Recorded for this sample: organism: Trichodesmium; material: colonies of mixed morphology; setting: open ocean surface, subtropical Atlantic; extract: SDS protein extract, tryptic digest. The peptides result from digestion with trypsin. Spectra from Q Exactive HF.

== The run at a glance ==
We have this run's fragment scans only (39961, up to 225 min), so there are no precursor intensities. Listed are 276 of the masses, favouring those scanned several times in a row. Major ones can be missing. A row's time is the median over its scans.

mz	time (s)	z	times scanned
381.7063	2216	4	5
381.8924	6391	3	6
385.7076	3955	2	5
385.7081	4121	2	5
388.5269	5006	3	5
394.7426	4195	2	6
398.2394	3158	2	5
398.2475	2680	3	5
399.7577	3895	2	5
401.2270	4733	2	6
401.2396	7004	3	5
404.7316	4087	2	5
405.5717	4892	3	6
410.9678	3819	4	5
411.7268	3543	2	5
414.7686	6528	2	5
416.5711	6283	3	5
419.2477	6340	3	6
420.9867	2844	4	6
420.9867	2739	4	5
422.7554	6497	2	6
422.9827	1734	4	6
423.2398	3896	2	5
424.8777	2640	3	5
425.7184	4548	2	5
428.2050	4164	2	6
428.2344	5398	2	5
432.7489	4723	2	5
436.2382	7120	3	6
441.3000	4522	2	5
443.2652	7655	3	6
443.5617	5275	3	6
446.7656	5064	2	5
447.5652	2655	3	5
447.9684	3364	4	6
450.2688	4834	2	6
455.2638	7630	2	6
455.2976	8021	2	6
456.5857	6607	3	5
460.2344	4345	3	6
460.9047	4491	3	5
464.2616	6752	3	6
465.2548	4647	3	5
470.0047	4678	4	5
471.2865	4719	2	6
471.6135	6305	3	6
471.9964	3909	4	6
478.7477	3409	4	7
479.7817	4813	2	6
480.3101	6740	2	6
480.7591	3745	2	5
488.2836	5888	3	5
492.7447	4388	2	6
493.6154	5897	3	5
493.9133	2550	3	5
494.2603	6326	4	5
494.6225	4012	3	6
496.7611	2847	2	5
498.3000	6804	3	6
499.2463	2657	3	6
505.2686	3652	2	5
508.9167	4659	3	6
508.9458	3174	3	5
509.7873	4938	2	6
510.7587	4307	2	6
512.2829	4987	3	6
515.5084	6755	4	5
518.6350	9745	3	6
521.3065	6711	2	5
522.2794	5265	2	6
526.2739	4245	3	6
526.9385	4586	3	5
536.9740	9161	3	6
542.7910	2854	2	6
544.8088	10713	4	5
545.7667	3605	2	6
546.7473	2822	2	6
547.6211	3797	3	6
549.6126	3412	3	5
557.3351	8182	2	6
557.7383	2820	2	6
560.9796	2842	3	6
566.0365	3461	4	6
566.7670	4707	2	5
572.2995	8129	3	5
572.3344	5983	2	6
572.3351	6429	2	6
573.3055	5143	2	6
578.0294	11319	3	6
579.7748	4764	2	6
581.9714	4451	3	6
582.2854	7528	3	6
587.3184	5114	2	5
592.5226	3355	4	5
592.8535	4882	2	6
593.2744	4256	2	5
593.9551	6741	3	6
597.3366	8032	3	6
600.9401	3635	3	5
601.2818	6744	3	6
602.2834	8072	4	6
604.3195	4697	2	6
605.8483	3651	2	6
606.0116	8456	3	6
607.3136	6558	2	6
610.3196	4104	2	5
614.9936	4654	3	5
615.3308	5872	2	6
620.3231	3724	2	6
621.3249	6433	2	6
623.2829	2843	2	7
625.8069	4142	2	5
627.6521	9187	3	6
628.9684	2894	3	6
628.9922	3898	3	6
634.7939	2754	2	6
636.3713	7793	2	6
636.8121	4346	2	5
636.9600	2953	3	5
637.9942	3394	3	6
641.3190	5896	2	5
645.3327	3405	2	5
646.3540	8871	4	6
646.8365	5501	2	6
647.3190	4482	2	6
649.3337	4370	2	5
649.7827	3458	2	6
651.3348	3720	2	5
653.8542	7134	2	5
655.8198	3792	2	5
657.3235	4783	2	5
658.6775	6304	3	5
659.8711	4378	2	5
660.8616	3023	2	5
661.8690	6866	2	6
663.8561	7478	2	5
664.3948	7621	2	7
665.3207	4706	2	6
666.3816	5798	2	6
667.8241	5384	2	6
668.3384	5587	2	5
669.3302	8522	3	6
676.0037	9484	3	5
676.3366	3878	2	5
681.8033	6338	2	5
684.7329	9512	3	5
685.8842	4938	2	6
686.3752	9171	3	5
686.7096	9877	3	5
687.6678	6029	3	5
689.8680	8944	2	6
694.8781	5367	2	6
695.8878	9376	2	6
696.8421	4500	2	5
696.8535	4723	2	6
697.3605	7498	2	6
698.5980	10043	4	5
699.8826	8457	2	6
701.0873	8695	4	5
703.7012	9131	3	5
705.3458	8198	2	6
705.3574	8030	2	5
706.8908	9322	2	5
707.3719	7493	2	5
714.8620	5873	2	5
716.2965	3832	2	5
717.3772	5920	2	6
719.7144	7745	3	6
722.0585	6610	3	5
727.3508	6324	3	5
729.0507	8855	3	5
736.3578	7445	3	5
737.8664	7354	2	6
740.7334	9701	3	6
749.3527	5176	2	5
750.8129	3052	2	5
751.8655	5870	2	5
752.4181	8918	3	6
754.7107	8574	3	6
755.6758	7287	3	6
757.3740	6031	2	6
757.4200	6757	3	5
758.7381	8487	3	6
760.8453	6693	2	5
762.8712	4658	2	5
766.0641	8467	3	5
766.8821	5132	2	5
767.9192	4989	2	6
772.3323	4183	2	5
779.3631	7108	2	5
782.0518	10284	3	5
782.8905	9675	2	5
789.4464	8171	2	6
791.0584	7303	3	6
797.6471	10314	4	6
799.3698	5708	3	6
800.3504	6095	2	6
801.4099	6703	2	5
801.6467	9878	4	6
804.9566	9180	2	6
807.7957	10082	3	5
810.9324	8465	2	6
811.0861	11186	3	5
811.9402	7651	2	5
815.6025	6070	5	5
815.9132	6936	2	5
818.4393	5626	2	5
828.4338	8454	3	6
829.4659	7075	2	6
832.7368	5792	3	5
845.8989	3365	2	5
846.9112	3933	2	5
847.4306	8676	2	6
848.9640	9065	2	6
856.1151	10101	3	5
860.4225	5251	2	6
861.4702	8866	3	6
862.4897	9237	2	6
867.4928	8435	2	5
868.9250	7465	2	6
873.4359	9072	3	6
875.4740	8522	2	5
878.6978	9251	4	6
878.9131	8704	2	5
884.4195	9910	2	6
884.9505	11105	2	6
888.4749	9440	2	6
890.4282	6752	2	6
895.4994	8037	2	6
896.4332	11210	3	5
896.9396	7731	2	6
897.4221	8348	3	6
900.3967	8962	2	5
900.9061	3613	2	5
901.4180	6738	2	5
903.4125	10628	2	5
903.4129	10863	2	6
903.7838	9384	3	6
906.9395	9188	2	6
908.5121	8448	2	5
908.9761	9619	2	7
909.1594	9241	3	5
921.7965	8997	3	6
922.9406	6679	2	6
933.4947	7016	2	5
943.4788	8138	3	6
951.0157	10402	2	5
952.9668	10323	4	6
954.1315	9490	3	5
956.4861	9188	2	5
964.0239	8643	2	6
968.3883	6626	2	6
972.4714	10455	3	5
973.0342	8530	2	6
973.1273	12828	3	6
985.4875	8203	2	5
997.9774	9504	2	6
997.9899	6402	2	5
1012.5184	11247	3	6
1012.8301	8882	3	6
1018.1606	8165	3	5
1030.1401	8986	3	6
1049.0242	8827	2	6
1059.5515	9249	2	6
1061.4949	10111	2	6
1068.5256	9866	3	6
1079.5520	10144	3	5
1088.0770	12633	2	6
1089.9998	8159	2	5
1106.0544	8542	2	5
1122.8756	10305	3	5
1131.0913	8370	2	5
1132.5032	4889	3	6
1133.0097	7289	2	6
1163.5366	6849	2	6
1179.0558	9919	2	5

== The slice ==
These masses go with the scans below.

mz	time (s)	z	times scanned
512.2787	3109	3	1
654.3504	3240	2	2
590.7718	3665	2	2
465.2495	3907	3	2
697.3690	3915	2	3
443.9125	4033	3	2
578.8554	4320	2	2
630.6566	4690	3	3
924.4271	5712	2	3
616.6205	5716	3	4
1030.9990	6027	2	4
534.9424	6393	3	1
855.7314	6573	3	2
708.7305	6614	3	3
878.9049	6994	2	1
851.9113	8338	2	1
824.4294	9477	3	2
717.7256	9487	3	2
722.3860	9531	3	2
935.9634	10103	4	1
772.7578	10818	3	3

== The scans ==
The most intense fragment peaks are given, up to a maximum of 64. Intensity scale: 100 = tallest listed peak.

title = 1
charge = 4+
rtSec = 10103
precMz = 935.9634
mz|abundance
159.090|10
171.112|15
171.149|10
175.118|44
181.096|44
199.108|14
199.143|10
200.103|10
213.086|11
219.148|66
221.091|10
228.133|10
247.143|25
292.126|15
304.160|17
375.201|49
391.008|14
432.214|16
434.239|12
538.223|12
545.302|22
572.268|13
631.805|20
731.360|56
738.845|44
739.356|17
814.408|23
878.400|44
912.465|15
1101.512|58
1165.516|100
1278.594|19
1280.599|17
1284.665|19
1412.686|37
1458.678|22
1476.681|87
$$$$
Best candidate: FVQAGSEVSALLGRM[Oxidation]PSAVGYQPTLGTEM[Oxidation]GELQER
Certainty: probable
Fragment ions: 171.112 [int. LG], 175.118 [y(1)], 181.096 [int. PT-H2O], 199.108 [int. PT], 200.103 [int. QA], 219.148 [a(2)], 221.091 [int. GY], 228.133 [int. VQ], 247.143 [b(2)], 292.126 [int. YQ], 304.160 [y(2)], 375.201 [b(3)], 432.214 [y(3)], 545.302 [y(4)], 731.360 [y(6)], 738.845 [y(13) 2+], 878.400 [y(7)], 1101.512 [y(10)-CH4SO], 1165.516 [y(10)], 1278.594 [y(11)], 1412.686 [y(13)-CH4SO], 1458.678 [y(13)-H2O], 1476.681 [y(13)]

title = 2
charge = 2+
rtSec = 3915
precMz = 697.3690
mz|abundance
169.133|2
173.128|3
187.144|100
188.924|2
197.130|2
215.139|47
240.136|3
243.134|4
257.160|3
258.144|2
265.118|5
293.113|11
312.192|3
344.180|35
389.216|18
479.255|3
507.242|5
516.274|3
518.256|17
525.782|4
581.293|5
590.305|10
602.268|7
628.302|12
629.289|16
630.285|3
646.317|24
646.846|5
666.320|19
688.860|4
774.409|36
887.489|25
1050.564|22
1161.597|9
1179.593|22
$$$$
Best candidate: TLEYLKQEGGQK
Certainty: confident
Fragment ions: 187.144 [a(2)], 197.130 [b(2)-H2O], 215.139 [b(2)], 243.134 [int. LE], 257.160 [y(2)-H2O], 258.144 [y(2)-NH3], 265.118 [int. EY-CO], 293.113 [int. EY], 344.180 [b(3)], 389.216 [y(4)], 507.242 [b(4)], 518.256 [y(5)], 525.782 [y(9) 2+], 581.293 [y(10)-H2O 2+], 590.305 [y(10) 2+], 628.302 [y(6)-H2O], 629.289 [y(6)-NH3], 646.317 [y(6)], 646.846 [y(11) 2+], 688.860 [p-NH3 2+], 774.409 [y(7)], 887.489 [y(8)], 1050.564 [y(9)], 1161.597 [y(10)-H2O], 1179.593 [y(10)]

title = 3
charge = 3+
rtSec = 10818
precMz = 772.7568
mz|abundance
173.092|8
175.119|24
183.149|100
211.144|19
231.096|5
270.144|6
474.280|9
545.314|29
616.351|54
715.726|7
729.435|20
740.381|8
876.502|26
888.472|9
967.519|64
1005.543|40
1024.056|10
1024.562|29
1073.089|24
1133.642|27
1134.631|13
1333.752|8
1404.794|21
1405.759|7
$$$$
Best candidate: TAPIGTEELASLKEFIAAGNKR
Certainty: confident
Fragment ions: 173.092 [b(2)], 175.119 [y(1)], 183.149 [int. PI-CO], 211.144 [int. PI], 231.096 [int. TE], 270.144 [b(3)], 474.280 [y(4)], 545.314 [y(5)], 616.351 [y(6)], 729.435 [y(7)], 876.502 [y(8)], 967.519 [y(18) 2+], 1005.543 [y(9)], 1024.056 [y(19) 2+], 1133.642 [y(10)], 1333.752 [y(12)], 1404.794 [y(13)]

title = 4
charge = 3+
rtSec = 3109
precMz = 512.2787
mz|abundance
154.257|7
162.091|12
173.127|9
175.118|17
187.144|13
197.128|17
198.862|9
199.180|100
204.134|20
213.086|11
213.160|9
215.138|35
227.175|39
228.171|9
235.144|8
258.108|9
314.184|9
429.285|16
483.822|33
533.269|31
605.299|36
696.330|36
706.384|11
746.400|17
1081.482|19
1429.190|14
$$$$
Best candidate: LLVKQEQYNSQGK
Certainty: confident
Fragment ions: 199.180 [a(2)], 204.134 [y(2)], 213.160 [int. LV], 227.175 [b(2)], 228.171 [int. VK], 258.108 [int. QE], 314.184 [y(3)-H2O], 533.269 [y(5)], 605.299 [y(10) 2+], 696.330 [y(6)], 1081.482 [y(9)]

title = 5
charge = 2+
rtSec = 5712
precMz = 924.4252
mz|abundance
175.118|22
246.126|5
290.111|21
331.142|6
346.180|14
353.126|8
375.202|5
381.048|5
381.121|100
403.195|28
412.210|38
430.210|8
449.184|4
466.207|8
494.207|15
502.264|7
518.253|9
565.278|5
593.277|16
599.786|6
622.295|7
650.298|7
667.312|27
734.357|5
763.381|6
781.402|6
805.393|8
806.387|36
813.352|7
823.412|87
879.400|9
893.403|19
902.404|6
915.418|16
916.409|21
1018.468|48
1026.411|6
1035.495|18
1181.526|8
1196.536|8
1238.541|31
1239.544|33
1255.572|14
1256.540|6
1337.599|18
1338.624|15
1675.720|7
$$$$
Best candidate: YGC[Carbamidomethyl]IVGYPDGTYRGNR
Certainty: confident
Fragment ions: 175.118 [y(1)], 331.142 [int. GC[Carbamidomethyl]I], 346.180 [y(3)], 353.126 [a(3)], 381.121 [b(3)], 430.210 [int. GC[Carbamidomethyl]IV], 466.207 [a(4)], 494.207 [b(4)], 518.253 [y(9) 2+], 565.278 [a(5)], 593.277 [b(5)], 599.786 [y(10) 2+], 622.295 [a(6)], 650.298 [b(6)], 734.357 [y(13) 2+], 805.393 [y(7)-H2O], 806.387 [y(7)-NH3], 813.352 [b(7)], 823.412 [y(7)], 915.418 [p-H2O 2+], 1018.468 [y(9)-NH3], 1035.495 [y(9)], 1181.526 [y(10)-NH3], 1238.541 [y(11)-NH3], 1239.544 [y(11)-NH3 isotope], 1255.572 [y(11)], 1337.599 [y(12)-NH3]

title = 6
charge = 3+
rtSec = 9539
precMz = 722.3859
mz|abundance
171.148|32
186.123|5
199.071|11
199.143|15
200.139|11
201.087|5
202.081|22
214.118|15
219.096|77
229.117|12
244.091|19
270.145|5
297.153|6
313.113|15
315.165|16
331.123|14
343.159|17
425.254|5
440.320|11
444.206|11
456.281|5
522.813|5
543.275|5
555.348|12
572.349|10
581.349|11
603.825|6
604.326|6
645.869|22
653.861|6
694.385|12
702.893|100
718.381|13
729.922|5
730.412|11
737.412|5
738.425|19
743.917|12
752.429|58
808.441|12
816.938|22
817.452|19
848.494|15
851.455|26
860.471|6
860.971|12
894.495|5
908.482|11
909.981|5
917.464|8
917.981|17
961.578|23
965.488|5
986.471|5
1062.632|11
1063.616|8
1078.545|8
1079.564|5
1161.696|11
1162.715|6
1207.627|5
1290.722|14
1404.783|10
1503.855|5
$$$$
Best candidate: unidentified

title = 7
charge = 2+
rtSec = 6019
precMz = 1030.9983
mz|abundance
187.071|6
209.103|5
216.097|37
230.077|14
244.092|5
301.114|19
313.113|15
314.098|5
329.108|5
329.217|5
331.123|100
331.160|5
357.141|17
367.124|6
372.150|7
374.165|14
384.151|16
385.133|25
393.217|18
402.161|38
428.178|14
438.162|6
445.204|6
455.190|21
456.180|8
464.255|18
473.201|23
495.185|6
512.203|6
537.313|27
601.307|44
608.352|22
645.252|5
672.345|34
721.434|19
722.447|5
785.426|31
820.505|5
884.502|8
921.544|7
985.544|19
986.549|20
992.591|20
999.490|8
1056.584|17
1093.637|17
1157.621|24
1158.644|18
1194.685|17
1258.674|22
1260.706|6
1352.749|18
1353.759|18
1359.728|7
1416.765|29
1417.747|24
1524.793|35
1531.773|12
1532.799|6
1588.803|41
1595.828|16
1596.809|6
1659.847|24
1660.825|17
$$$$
Best candidate: TNDAAGDGTTTATVLAHAM[Oxidation]VK
Certainty: confident
Fragment ions: 187.071 [int. DA], 209.103 [int. AH], 216.097 [b(2)], 230.077 [int. ND], 244.092 [int. AGD], 301.114 [int. NDA], 313.113 [b(3)-H2O], 314.098 [b(3)-NH3], 329.217 [y(3)-CH4SO], 331.123 [b(3)], 372.150 [int. NDAA], 374.165 [a(4)], 384.151 [b(4)-H2O], 385.133 [b(4)-NH3], 393.217 [y(3)], 402.161 [b(4)], 445.204 [a(5)], 455.190 [b(5)-H2O], 456.180 [b(5)-NH3], 464.255 [y(4)], 473.201 [b(5)], 512.203 [b(6)-H2O], 537.313 [y(5)-CH4SO], 601.307 [y(5)], 608.352 [y(6)-CH4SO], 645.252 [b(7)], 672.345 [y(6)], 721.434 [y(7)-CH4SO], 785.426 [y(7)], 820.505 [y(8)-CH4SO], 884.502 [y(8)], 921.544 [y(9)-CH4SO], 985.544 [y(9)], 986.549 [y(9) isotope], 992.591 [y(10)-CH4SO], 1056.584 [y(10)], 1093.637 [y(11)-CH4SO], 1157.621 [y(11)], 1194.685 [y(12)-CH4SO], 1258.674 [y(12)], 1352.749 [y(14)-CH4SO], 1353.759 [y(14)-CH4SO isotope], 1359.728 [y(13)], 1416.765 [y(14)], 1524.793 [y(16)-CH4SO], 1531.773 [y(15)], 1588.803 [y(16)], 1595.828 [y(17)-CH4SO], 1659.847 [y(17)]

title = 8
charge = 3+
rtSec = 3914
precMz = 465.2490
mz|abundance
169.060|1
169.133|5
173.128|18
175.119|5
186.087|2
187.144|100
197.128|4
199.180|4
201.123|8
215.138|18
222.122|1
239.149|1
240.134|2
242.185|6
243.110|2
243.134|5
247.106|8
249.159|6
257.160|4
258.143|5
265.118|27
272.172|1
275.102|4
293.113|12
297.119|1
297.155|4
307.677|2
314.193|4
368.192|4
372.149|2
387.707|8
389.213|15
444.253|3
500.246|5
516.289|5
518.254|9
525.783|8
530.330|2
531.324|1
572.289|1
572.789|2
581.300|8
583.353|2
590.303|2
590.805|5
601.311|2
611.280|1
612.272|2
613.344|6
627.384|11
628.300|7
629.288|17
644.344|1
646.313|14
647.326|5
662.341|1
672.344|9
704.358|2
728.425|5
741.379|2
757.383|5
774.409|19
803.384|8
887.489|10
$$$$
Same neutral mass as scan 2, in a different charge state and at about the same time. Shared peaks include that scan's b(2), y(4), y(5), y(6), y(7), y(8), y(9) 2+ and y(10) 2+.
Best candidate: TLEYLKQEGGQK
Certainty: confident
Fragment ions: 186.087 [int. GQ], 187.144 [a(2)], 197.128 [b(2)-H2O], 215.138 [b(2)], 242.185 [int. LK], 243.110 [int. GGQ], 243.134 [int. LE], 257.160 [y(2)-H2O], 258.143 [y(2)-NH3], 265.118 [int. EY-CO], 275.102 [int. EY-H2O], 293.113 [int. EY], 372.149 [int. QEGG], 387.707 [y(7) 2+], 389.213 [y(4)], 444.253 [y(8) 2+], 500.246 [y(5)-H2O], 518.254 [y(5)], 525.783 [y(9) 2+], 581.300 [y(10)-H2O 2+], 590.303 [y(10) 2+], 628.300 [y(6)-H2O], 629.288 [y(6)-NH3], 646.313 [y(6)], 757.383 [y(7)-NH3], 774.409 [y(7)], 887.489 [y(8)]

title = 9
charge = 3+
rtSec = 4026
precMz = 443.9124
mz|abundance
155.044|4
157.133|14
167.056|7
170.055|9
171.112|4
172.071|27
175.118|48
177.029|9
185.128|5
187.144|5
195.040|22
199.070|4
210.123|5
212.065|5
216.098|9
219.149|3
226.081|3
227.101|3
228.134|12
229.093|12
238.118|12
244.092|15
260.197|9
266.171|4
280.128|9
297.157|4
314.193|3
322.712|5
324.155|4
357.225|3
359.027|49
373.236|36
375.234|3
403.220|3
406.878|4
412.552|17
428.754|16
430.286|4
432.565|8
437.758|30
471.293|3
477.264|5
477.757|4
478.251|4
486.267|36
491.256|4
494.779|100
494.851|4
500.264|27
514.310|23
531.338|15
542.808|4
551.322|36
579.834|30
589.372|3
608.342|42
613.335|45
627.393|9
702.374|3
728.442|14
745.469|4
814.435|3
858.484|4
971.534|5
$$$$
Best candidate: NGGINETITVRR
Certainty: confident
Fragment ions: 155.044 [b(2)-NH3], 171.112 [int. GI], 172.071 [b(2)], 175.118 [y(1)], 212.065 [b(3)-NH3], 216.098 [int. NE-CO], 226.081 [int. NE-H2O], 228.134 [int. IN], 229.093 [b(3)], 244.092 [int. NE], 266.171 [y(4) 2+], 314.193 [y(2)-NH3], 322.712 [y(5) 2+], 357.225 [int. TVR], 373.236 [y(6) 2+], 428.754 [y(7)-H2O 2+], 430.286 [y(3)], 437.758 [y(7) 2+], 486.267 [y(8)-NH3 2+], 494.779 [y(8) 2+], 514.310 [y(4)-NH3], 531.338 [y(4)], 542.808 [y(9)-NH3 2+], 551.322 [y(9) 2+], 579.834 [y(10) 2+], 608.342 [y(11) 2+], 627.393 [y(5)-NH3], 728.442 [y(6)-NH3], 745.469 [y(6)]

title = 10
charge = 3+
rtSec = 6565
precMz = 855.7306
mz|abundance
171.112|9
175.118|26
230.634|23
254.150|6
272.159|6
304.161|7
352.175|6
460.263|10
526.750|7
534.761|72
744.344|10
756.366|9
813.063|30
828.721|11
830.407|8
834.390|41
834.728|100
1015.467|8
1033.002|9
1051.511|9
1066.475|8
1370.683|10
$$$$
Best candidate: GITM[Oxidation]GFVDLM[Oxidation]REDHVEQDRER
Certainty: probable
Fragment ions: 171.112 [b(2)], 175.118 [y(1)], 230.634 [y(3) 2+], 254.150 [b(3)-H2O], 272.159 [b(3)], 304.161 [y(2)], 352.175 [y(5) 2+], 460.263 [y(3)], 534.761 [y(8) 2+], 834.390 [p-CH4SO 3+], 834.728 [p-CH4SO 3+ isotope]

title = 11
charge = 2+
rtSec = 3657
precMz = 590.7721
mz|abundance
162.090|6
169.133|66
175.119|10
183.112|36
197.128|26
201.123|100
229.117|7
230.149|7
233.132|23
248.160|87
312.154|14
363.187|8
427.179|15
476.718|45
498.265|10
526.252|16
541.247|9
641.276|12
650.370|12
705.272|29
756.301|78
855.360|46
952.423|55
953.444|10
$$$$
Best candidate: EVPVDDYDTK
Certainty: confident
Fragment ions: 169.133 [int. VP-CO], 197.128 [int. VP], 201.123 [a(2)], 229.117 [b(2)], 230.149 [y(2)-H2O], 248.160 [y(2)], 312.154 [int. PVD], 363.187 [y(3)], 427.179 [int. PVDD], 476.718 [y(8) 2+], 526.252 [y(4)], 641.276 [y(5)], 705.272 [int. PVDDYD], 756.301 [y(6)], 952.423 [y(8)]

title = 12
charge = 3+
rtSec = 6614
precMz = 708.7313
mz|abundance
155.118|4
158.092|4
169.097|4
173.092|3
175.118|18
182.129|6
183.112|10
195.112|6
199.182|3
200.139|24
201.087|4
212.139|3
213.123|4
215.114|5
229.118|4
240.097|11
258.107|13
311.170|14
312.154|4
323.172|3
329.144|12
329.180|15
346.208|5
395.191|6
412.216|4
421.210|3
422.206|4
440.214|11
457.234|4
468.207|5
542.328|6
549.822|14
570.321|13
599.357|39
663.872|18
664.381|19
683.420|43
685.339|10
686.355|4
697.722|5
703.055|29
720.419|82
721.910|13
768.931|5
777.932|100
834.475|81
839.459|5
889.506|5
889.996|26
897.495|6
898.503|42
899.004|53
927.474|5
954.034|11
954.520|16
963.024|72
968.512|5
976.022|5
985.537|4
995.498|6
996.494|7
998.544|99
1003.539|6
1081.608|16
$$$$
Best candidate: not identified

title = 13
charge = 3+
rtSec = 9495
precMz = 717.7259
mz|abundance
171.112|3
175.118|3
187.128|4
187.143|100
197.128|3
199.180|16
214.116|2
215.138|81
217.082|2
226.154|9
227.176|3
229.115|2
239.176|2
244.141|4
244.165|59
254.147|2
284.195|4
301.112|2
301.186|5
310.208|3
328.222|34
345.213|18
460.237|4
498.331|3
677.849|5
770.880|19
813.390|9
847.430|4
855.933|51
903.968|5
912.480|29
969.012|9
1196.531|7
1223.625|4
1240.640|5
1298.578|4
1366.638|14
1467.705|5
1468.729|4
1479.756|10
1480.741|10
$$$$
Best candidate: TLLIGLGENPDREGLLDTPK
Certainty: confident
Fragment ions: 171.112 [int. IG], 187.143 [a(2)], 197.128 [b(2)-H2O], 199.180 [int. LL-CO], 215.138 [b(2)], 217.082 [int. DT], 226.154 [y(2)-H2O], 227.176 [int. LL], 229.115 [int. LD], 244.165 [y(2)], 284.195 [int. LIG], 301.112 [int. GEN], 310.208 [b(3)-H2O], 328.222 [b(3)], 345.213 [y(3)], 460.237 [y(4)], 498.331 [b(5)], 677.849 [y(12) 2+], 770.880 [y(14) 2+], 847.430 [y(16)-NH3 2+], 855.933 [y(16) 2+], 912.480 [y(17) 2+], 969.012 [y(18) 2+], 1223.625 [y(11)-NH3], 1240.640 [y(11)]

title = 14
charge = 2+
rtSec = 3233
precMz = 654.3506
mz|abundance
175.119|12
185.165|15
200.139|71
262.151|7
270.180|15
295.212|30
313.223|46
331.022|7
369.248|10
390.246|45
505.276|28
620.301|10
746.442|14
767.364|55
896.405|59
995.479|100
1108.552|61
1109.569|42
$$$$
Best candidate: AKIVEFDDKSR
Certainty: confident
Fragment ions: 175.119 [y(1)], 200.139 [b(2)], 262.151 [y(2)], 295.212 [b(3)-H2O], 313.223 [b(3)], 390.246 [y(3)], 505.276 [y(4)], 620.301 [y(5)], 767.364 [y(6)], 896.405 [y(7)], 995.479 [y(8)], 1108.552 [y(9)]

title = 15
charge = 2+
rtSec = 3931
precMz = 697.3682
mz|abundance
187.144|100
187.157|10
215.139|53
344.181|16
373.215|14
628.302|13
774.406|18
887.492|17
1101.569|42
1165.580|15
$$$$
Same precursor as scan 2 and at about the same time. Recurring here: scan 2's b(2), b(3), y(7) and y(8).
Best candidate: TLEYLKQEGGQK
Certainty: probable
Fragment ions: 187.144 [a(2)], 215.139 [b(2)], 344.181 [b(3)], 628.302 [y(6)-H2O], 774.406 [y(7)], 887.492 [y(8)], 1101.569 [b(10)-H2O]

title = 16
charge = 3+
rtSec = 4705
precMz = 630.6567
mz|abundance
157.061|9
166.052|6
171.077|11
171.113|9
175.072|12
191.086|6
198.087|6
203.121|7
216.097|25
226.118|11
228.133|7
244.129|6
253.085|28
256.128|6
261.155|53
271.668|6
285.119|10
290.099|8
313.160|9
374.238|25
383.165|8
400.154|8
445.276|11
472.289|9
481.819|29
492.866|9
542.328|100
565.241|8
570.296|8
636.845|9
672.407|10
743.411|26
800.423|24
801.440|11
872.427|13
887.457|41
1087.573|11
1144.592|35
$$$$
Best candidate: GASSSDLKGSLSGNSPALNK
Certainty: confident
Fragment ions: 157.061 [int. SS-H2O], 175.072 [int. SS], 198.087 [b(3)-H2O], 216.097 [b(3)], 228.133 [int. LN], 244.129 [y(2)-NH3], 256.128 [int. SPA], 261.155 [y(2)], 271.668 [y(5) 2+], 285.119 [b(4)-H2O], 290.099 [int. SSD], 374.238 [y(3)], 445.276 [y(4)], 542.328 [y(5)], 636.845 [y(13) 2+], 800.423 [y(8)], 872.427 [b(19) 2+], 887.457 [y(9)], 1087.573 [y(11)], 1144.592 [y(12)]

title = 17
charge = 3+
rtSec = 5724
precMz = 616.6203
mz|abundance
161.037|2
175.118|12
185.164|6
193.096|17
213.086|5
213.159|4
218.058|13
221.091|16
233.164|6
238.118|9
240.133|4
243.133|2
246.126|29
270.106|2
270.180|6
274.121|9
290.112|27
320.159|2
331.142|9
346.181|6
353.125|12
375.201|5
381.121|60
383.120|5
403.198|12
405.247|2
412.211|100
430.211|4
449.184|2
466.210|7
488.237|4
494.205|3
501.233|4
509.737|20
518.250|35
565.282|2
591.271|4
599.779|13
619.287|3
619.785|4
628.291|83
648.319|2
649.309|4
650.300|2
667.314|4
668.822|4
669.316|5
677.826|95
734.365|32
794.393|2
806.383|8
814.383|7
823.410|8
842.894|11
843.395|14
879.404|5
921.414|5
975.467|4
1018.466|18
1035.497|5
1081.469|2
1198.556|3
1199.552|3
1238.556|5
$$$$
Same neutral mass as scan 5, in a different charge state and at about the same time. The peaks in common include that scan's b(6), y(1), y(3), y(7), y(9), y(9) 2+, y(10) 2+ and y(13) 2+.
Best candidate: YGC[Carbamidomethyl]IVGYPDGTYRGNR
Certainty: confident
Fragment ions: 175.118 [y(1)], 185.164 [int. IV-CO], 193.096 [a(2)], 213.086 [int. PD], 213.159 [int. IV], 218.058 [int. GC[Carbamidomethyl]], 221.091 [b(2)], 243.133 [y(4)-NH3 2+], 246.126 [int. C[Carbamidomethyl]I-CO], 270.106 [int. PDG], 270.180 [int. IVG], 274.121 [int. C[Carbamidomethyl]I], 320.159 [int. VGY], 331.142 [int. GC[Carbamidomethyl]I], 346.181 [y(3)], 353.125 [a(3)], 381.121 [b(3)], 412.211 [y(7) 2+], 430.211 [int. GC[Carbamidomethyl]IV], 466.210 [a(4)], 494.205 [b(4)], 509.737 [y(9)-NH3 2+], 518.250 [y(9) 2+], 591.271 [y(10)-NH3 2+], 599.779 [y(10) 2+], 619.287 [y(11)-H2O 2+], 619.785 [y(11)-NH3 2+], 628.291 [y(11) 2+], 648.319 [y(5)-NH3], 650.300 [b(6)], 668.822 [y(12)-H2O 2+], 669.316 [y(12)-NH3 2+], 677.826 [y(12) 2+], 734.365 [y(13) 2+], 806.383 [y(7)-NH3], 814.383 [y(14) 2+], 823.410 [y(7)], 842.894 [y(15) 2+], 843.395 [y(15) 2+ isotope], 921.414 [y(8)-NH3], 1018.466 [y(9)-NH3], 1035.497 [y(9)], 1198.556 [y(10)], 1199.552 [y(10) isotope], 1238.556 [y(11)-NH3]

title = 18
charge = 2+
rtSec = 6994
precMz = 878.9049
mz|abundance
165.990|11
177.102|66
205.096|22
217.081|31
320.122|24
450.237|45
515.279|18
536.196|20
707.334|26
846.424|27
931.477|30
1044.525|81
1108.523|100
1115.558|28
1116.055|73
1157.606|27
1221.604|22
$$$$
Best candidate: GFDTDISSNIQEGM[Oxidation]VK
Certainty: probable
Fragment ions: 177.102 [a(2)], 205.096 [b(2)], 217.081 [int. DT], 320.122 [b(3)], 450.237 [y(4)], 515.279 [y(5)-CH4SO], 536.196 [b(5)], 707.334 [y(6)], 1044.525 [y(10)-CH4SO], 1108.523 [y(10)], 1157.606 [y(11)-CH4SO], 1221.604 [y(11)]

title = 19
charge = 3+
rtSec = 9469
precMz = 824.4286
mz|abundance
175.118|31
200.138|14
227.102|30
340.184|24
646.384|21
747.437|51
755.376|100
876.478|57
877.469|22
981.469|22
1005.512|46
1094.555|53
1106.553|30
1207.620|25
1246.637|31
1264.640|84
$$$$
Best candidate: NRQDQLPELIGTTEETTTGIVR
Certainty: confident
Fragment ions: 175.118 [y(1)], 227.102 [int. PE], 340.184 [int. LPE], 646.384 [y(6)], 747.437 [y(7)], 755.376 [b(6)], 876.478 [y(8)], 981.469 [b(8)], 1005.512 [y(9)], 1094.555 [b(9)], 1106.553 [y(10)], 1207.620 [b(10)], 1246.637 [b(11)-H2O], 1264.640 [b(11)]

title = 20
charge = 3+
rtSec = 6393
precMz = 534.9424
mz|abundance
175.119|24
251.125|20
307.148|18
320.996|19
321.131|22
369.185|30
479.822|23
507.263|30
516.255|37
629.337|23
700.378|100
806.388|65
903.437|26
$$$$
Best candidate: RPDFIAPGGNAFGQR
Certainty: confident
Fragment ions: 175.119 [y(1)], 369.185 [b(3)], 507.263 [y(4)], 516.255 [b(4)], 629.337 [b(5)], 700.378 [b(6)], 806.388 [y(8)], 903.437 [y(9)]

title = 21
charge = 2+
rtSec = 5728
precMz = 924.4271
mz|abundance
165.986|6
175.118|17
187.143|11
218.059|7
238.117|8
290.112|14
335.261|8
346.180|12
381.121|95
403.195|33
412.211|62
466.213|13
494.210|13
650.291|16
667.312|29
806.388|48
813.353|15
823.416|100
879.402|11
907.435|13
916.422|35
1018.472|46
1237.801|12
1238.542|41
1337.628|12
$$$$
Same neutral mass as scan 17, in a different charge state and at about the same time. Shared peaks include scan 17's b(3), b(4), b(6), y(1), y(3) and y(7).
Best candidate: YGC[Carbamidomethyl]IVGYPDGTYRGNR
Certainty: probable
Fragment ions: 175.118 [y(1)], 218.059 [int. GC[Carbamidomethyl]], 346.180 [y(3)], 381.121 [b(3)], 466.213 [a(4)], 494.210 [b(4)], 650.291 [b(6)], 806.388 [y(7)-NH3], 813.353 [b(7)], 823.416 [y(7)], 1018.472 [y(9)-NH3], 1238.542 [y(11)-NH3], 1337.628 [y(12)-NH3]

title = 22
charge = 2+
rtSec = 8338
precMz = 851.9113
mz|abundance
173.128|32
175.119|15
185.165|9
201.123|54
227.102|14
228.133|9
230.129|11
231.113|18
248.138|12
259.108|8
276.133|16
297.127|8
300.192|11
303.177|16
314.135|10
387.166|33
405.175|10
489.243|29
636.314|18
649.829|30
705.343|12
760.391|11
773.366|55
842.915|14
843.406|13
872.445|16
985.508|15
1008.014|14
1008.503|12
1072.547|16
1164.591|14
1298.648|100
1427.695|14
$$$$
Best candidate: QFEPESIVHFGEQR
Certainty: confident
Fragment ions: 173.128 [int. SI-CO], 175.119 [y(1)], 201.123 [int. SI], 227.102 [int. EP], 248.138 [a(2)], 259.108 [b(2)-NH3], 276.133 [b(2)], 300.192 [int. SIV], 303.177 [y(2)], 314.135 [int. PES], 387.166 [b(3)-H2O], 405.175 [b(3)], 489.243 [y(4)], 636.314 [y(5)], 649.829 [y(11) 2+], 705.343 [y(12)-H2O 2+], 773.366 [y(6)], 842.915 [p-H2O 2+], 843.406 [p-NH3 2+], 872.445 [y(7)], 985.508 [y(8)], 1072.547 [y(9)], 1298.648 [y(11)], 1427.695 [y(12)]

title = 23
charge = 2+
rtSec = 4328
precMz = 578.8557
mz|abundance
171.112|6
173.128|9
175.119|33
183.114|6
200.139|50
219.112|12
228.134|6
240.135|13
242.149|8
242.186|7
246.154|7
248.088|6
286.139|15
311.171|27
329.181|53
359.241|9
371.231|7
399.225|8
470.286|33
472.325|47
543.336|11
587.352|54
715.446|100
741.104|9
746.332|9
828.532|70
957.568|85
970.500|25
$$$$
Best candidate: AKEIKDLLAR
Certainty: confident
Fragment ions: 175.119 [y(1)], 183.114 [b(2)-NH3], 200.139 [b(2)], 242.186 [int. IK], 246.154 [y(2)], 311.171 [b(3)-H2O], 329.181 [b(3)], 359.241 [y(3)], 371.231 [int. KEI], 470.286 [y(8)-H2O 2+], 472.325 [y(4)], 543.336 [y(9) 2+], 587.352 [y(5)], 715.446 [y(6)], 828.532 [y(7)], 957.568 [y(8)]

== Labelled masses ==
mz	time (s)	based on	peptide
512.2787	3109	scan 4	LLVKQEQYNSQGK
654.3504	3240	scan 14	AKIVEFDDKSR
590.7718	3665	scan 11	EVPVDDYDTK
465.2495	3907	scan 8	TLEYLKQEGGQK
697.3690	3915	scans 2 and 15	TLEYLKQEGGQK
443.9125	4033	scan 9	NGGINETITVRR
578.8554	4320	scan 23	AKEIKDLLAR
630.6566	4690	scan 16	GASSSDLKGSLSGNSPALNK
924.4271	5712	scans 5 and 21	YGC[Carbamidomethyl]IVGYPDGTYRGNR
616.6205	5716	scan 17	YGC[Carbamidomethyl]IVGYPDGTYRGNR
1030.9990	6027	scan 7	TNDAAGDGTTTATVLAHAM[Oxidation]VK
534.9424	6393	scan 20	RPDFIAPGGNAFGQR
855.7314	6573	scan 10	GITM[Oxidation]GFVDLM[Oxidation]REDHVEQDRER
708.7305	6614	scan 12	unknown
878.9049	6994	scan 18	GFDTDISSNIQEGM[Oxidation]VK
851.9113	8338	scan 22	QFEPESIVHFGEQR
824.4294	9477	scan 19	NRQDQLPELIGTTEETTTGIVR
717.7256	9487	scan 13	TLLIGLGENPDREGLLDTPK
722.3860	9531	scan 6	unknown
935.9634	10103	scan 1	FVQAGSEVSALLGRM[Oxidation]PSAVGYQPTLGTEM[Oxidation]GELQER
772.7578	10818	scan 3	TAPIGTEELASLKEFIAAGNKR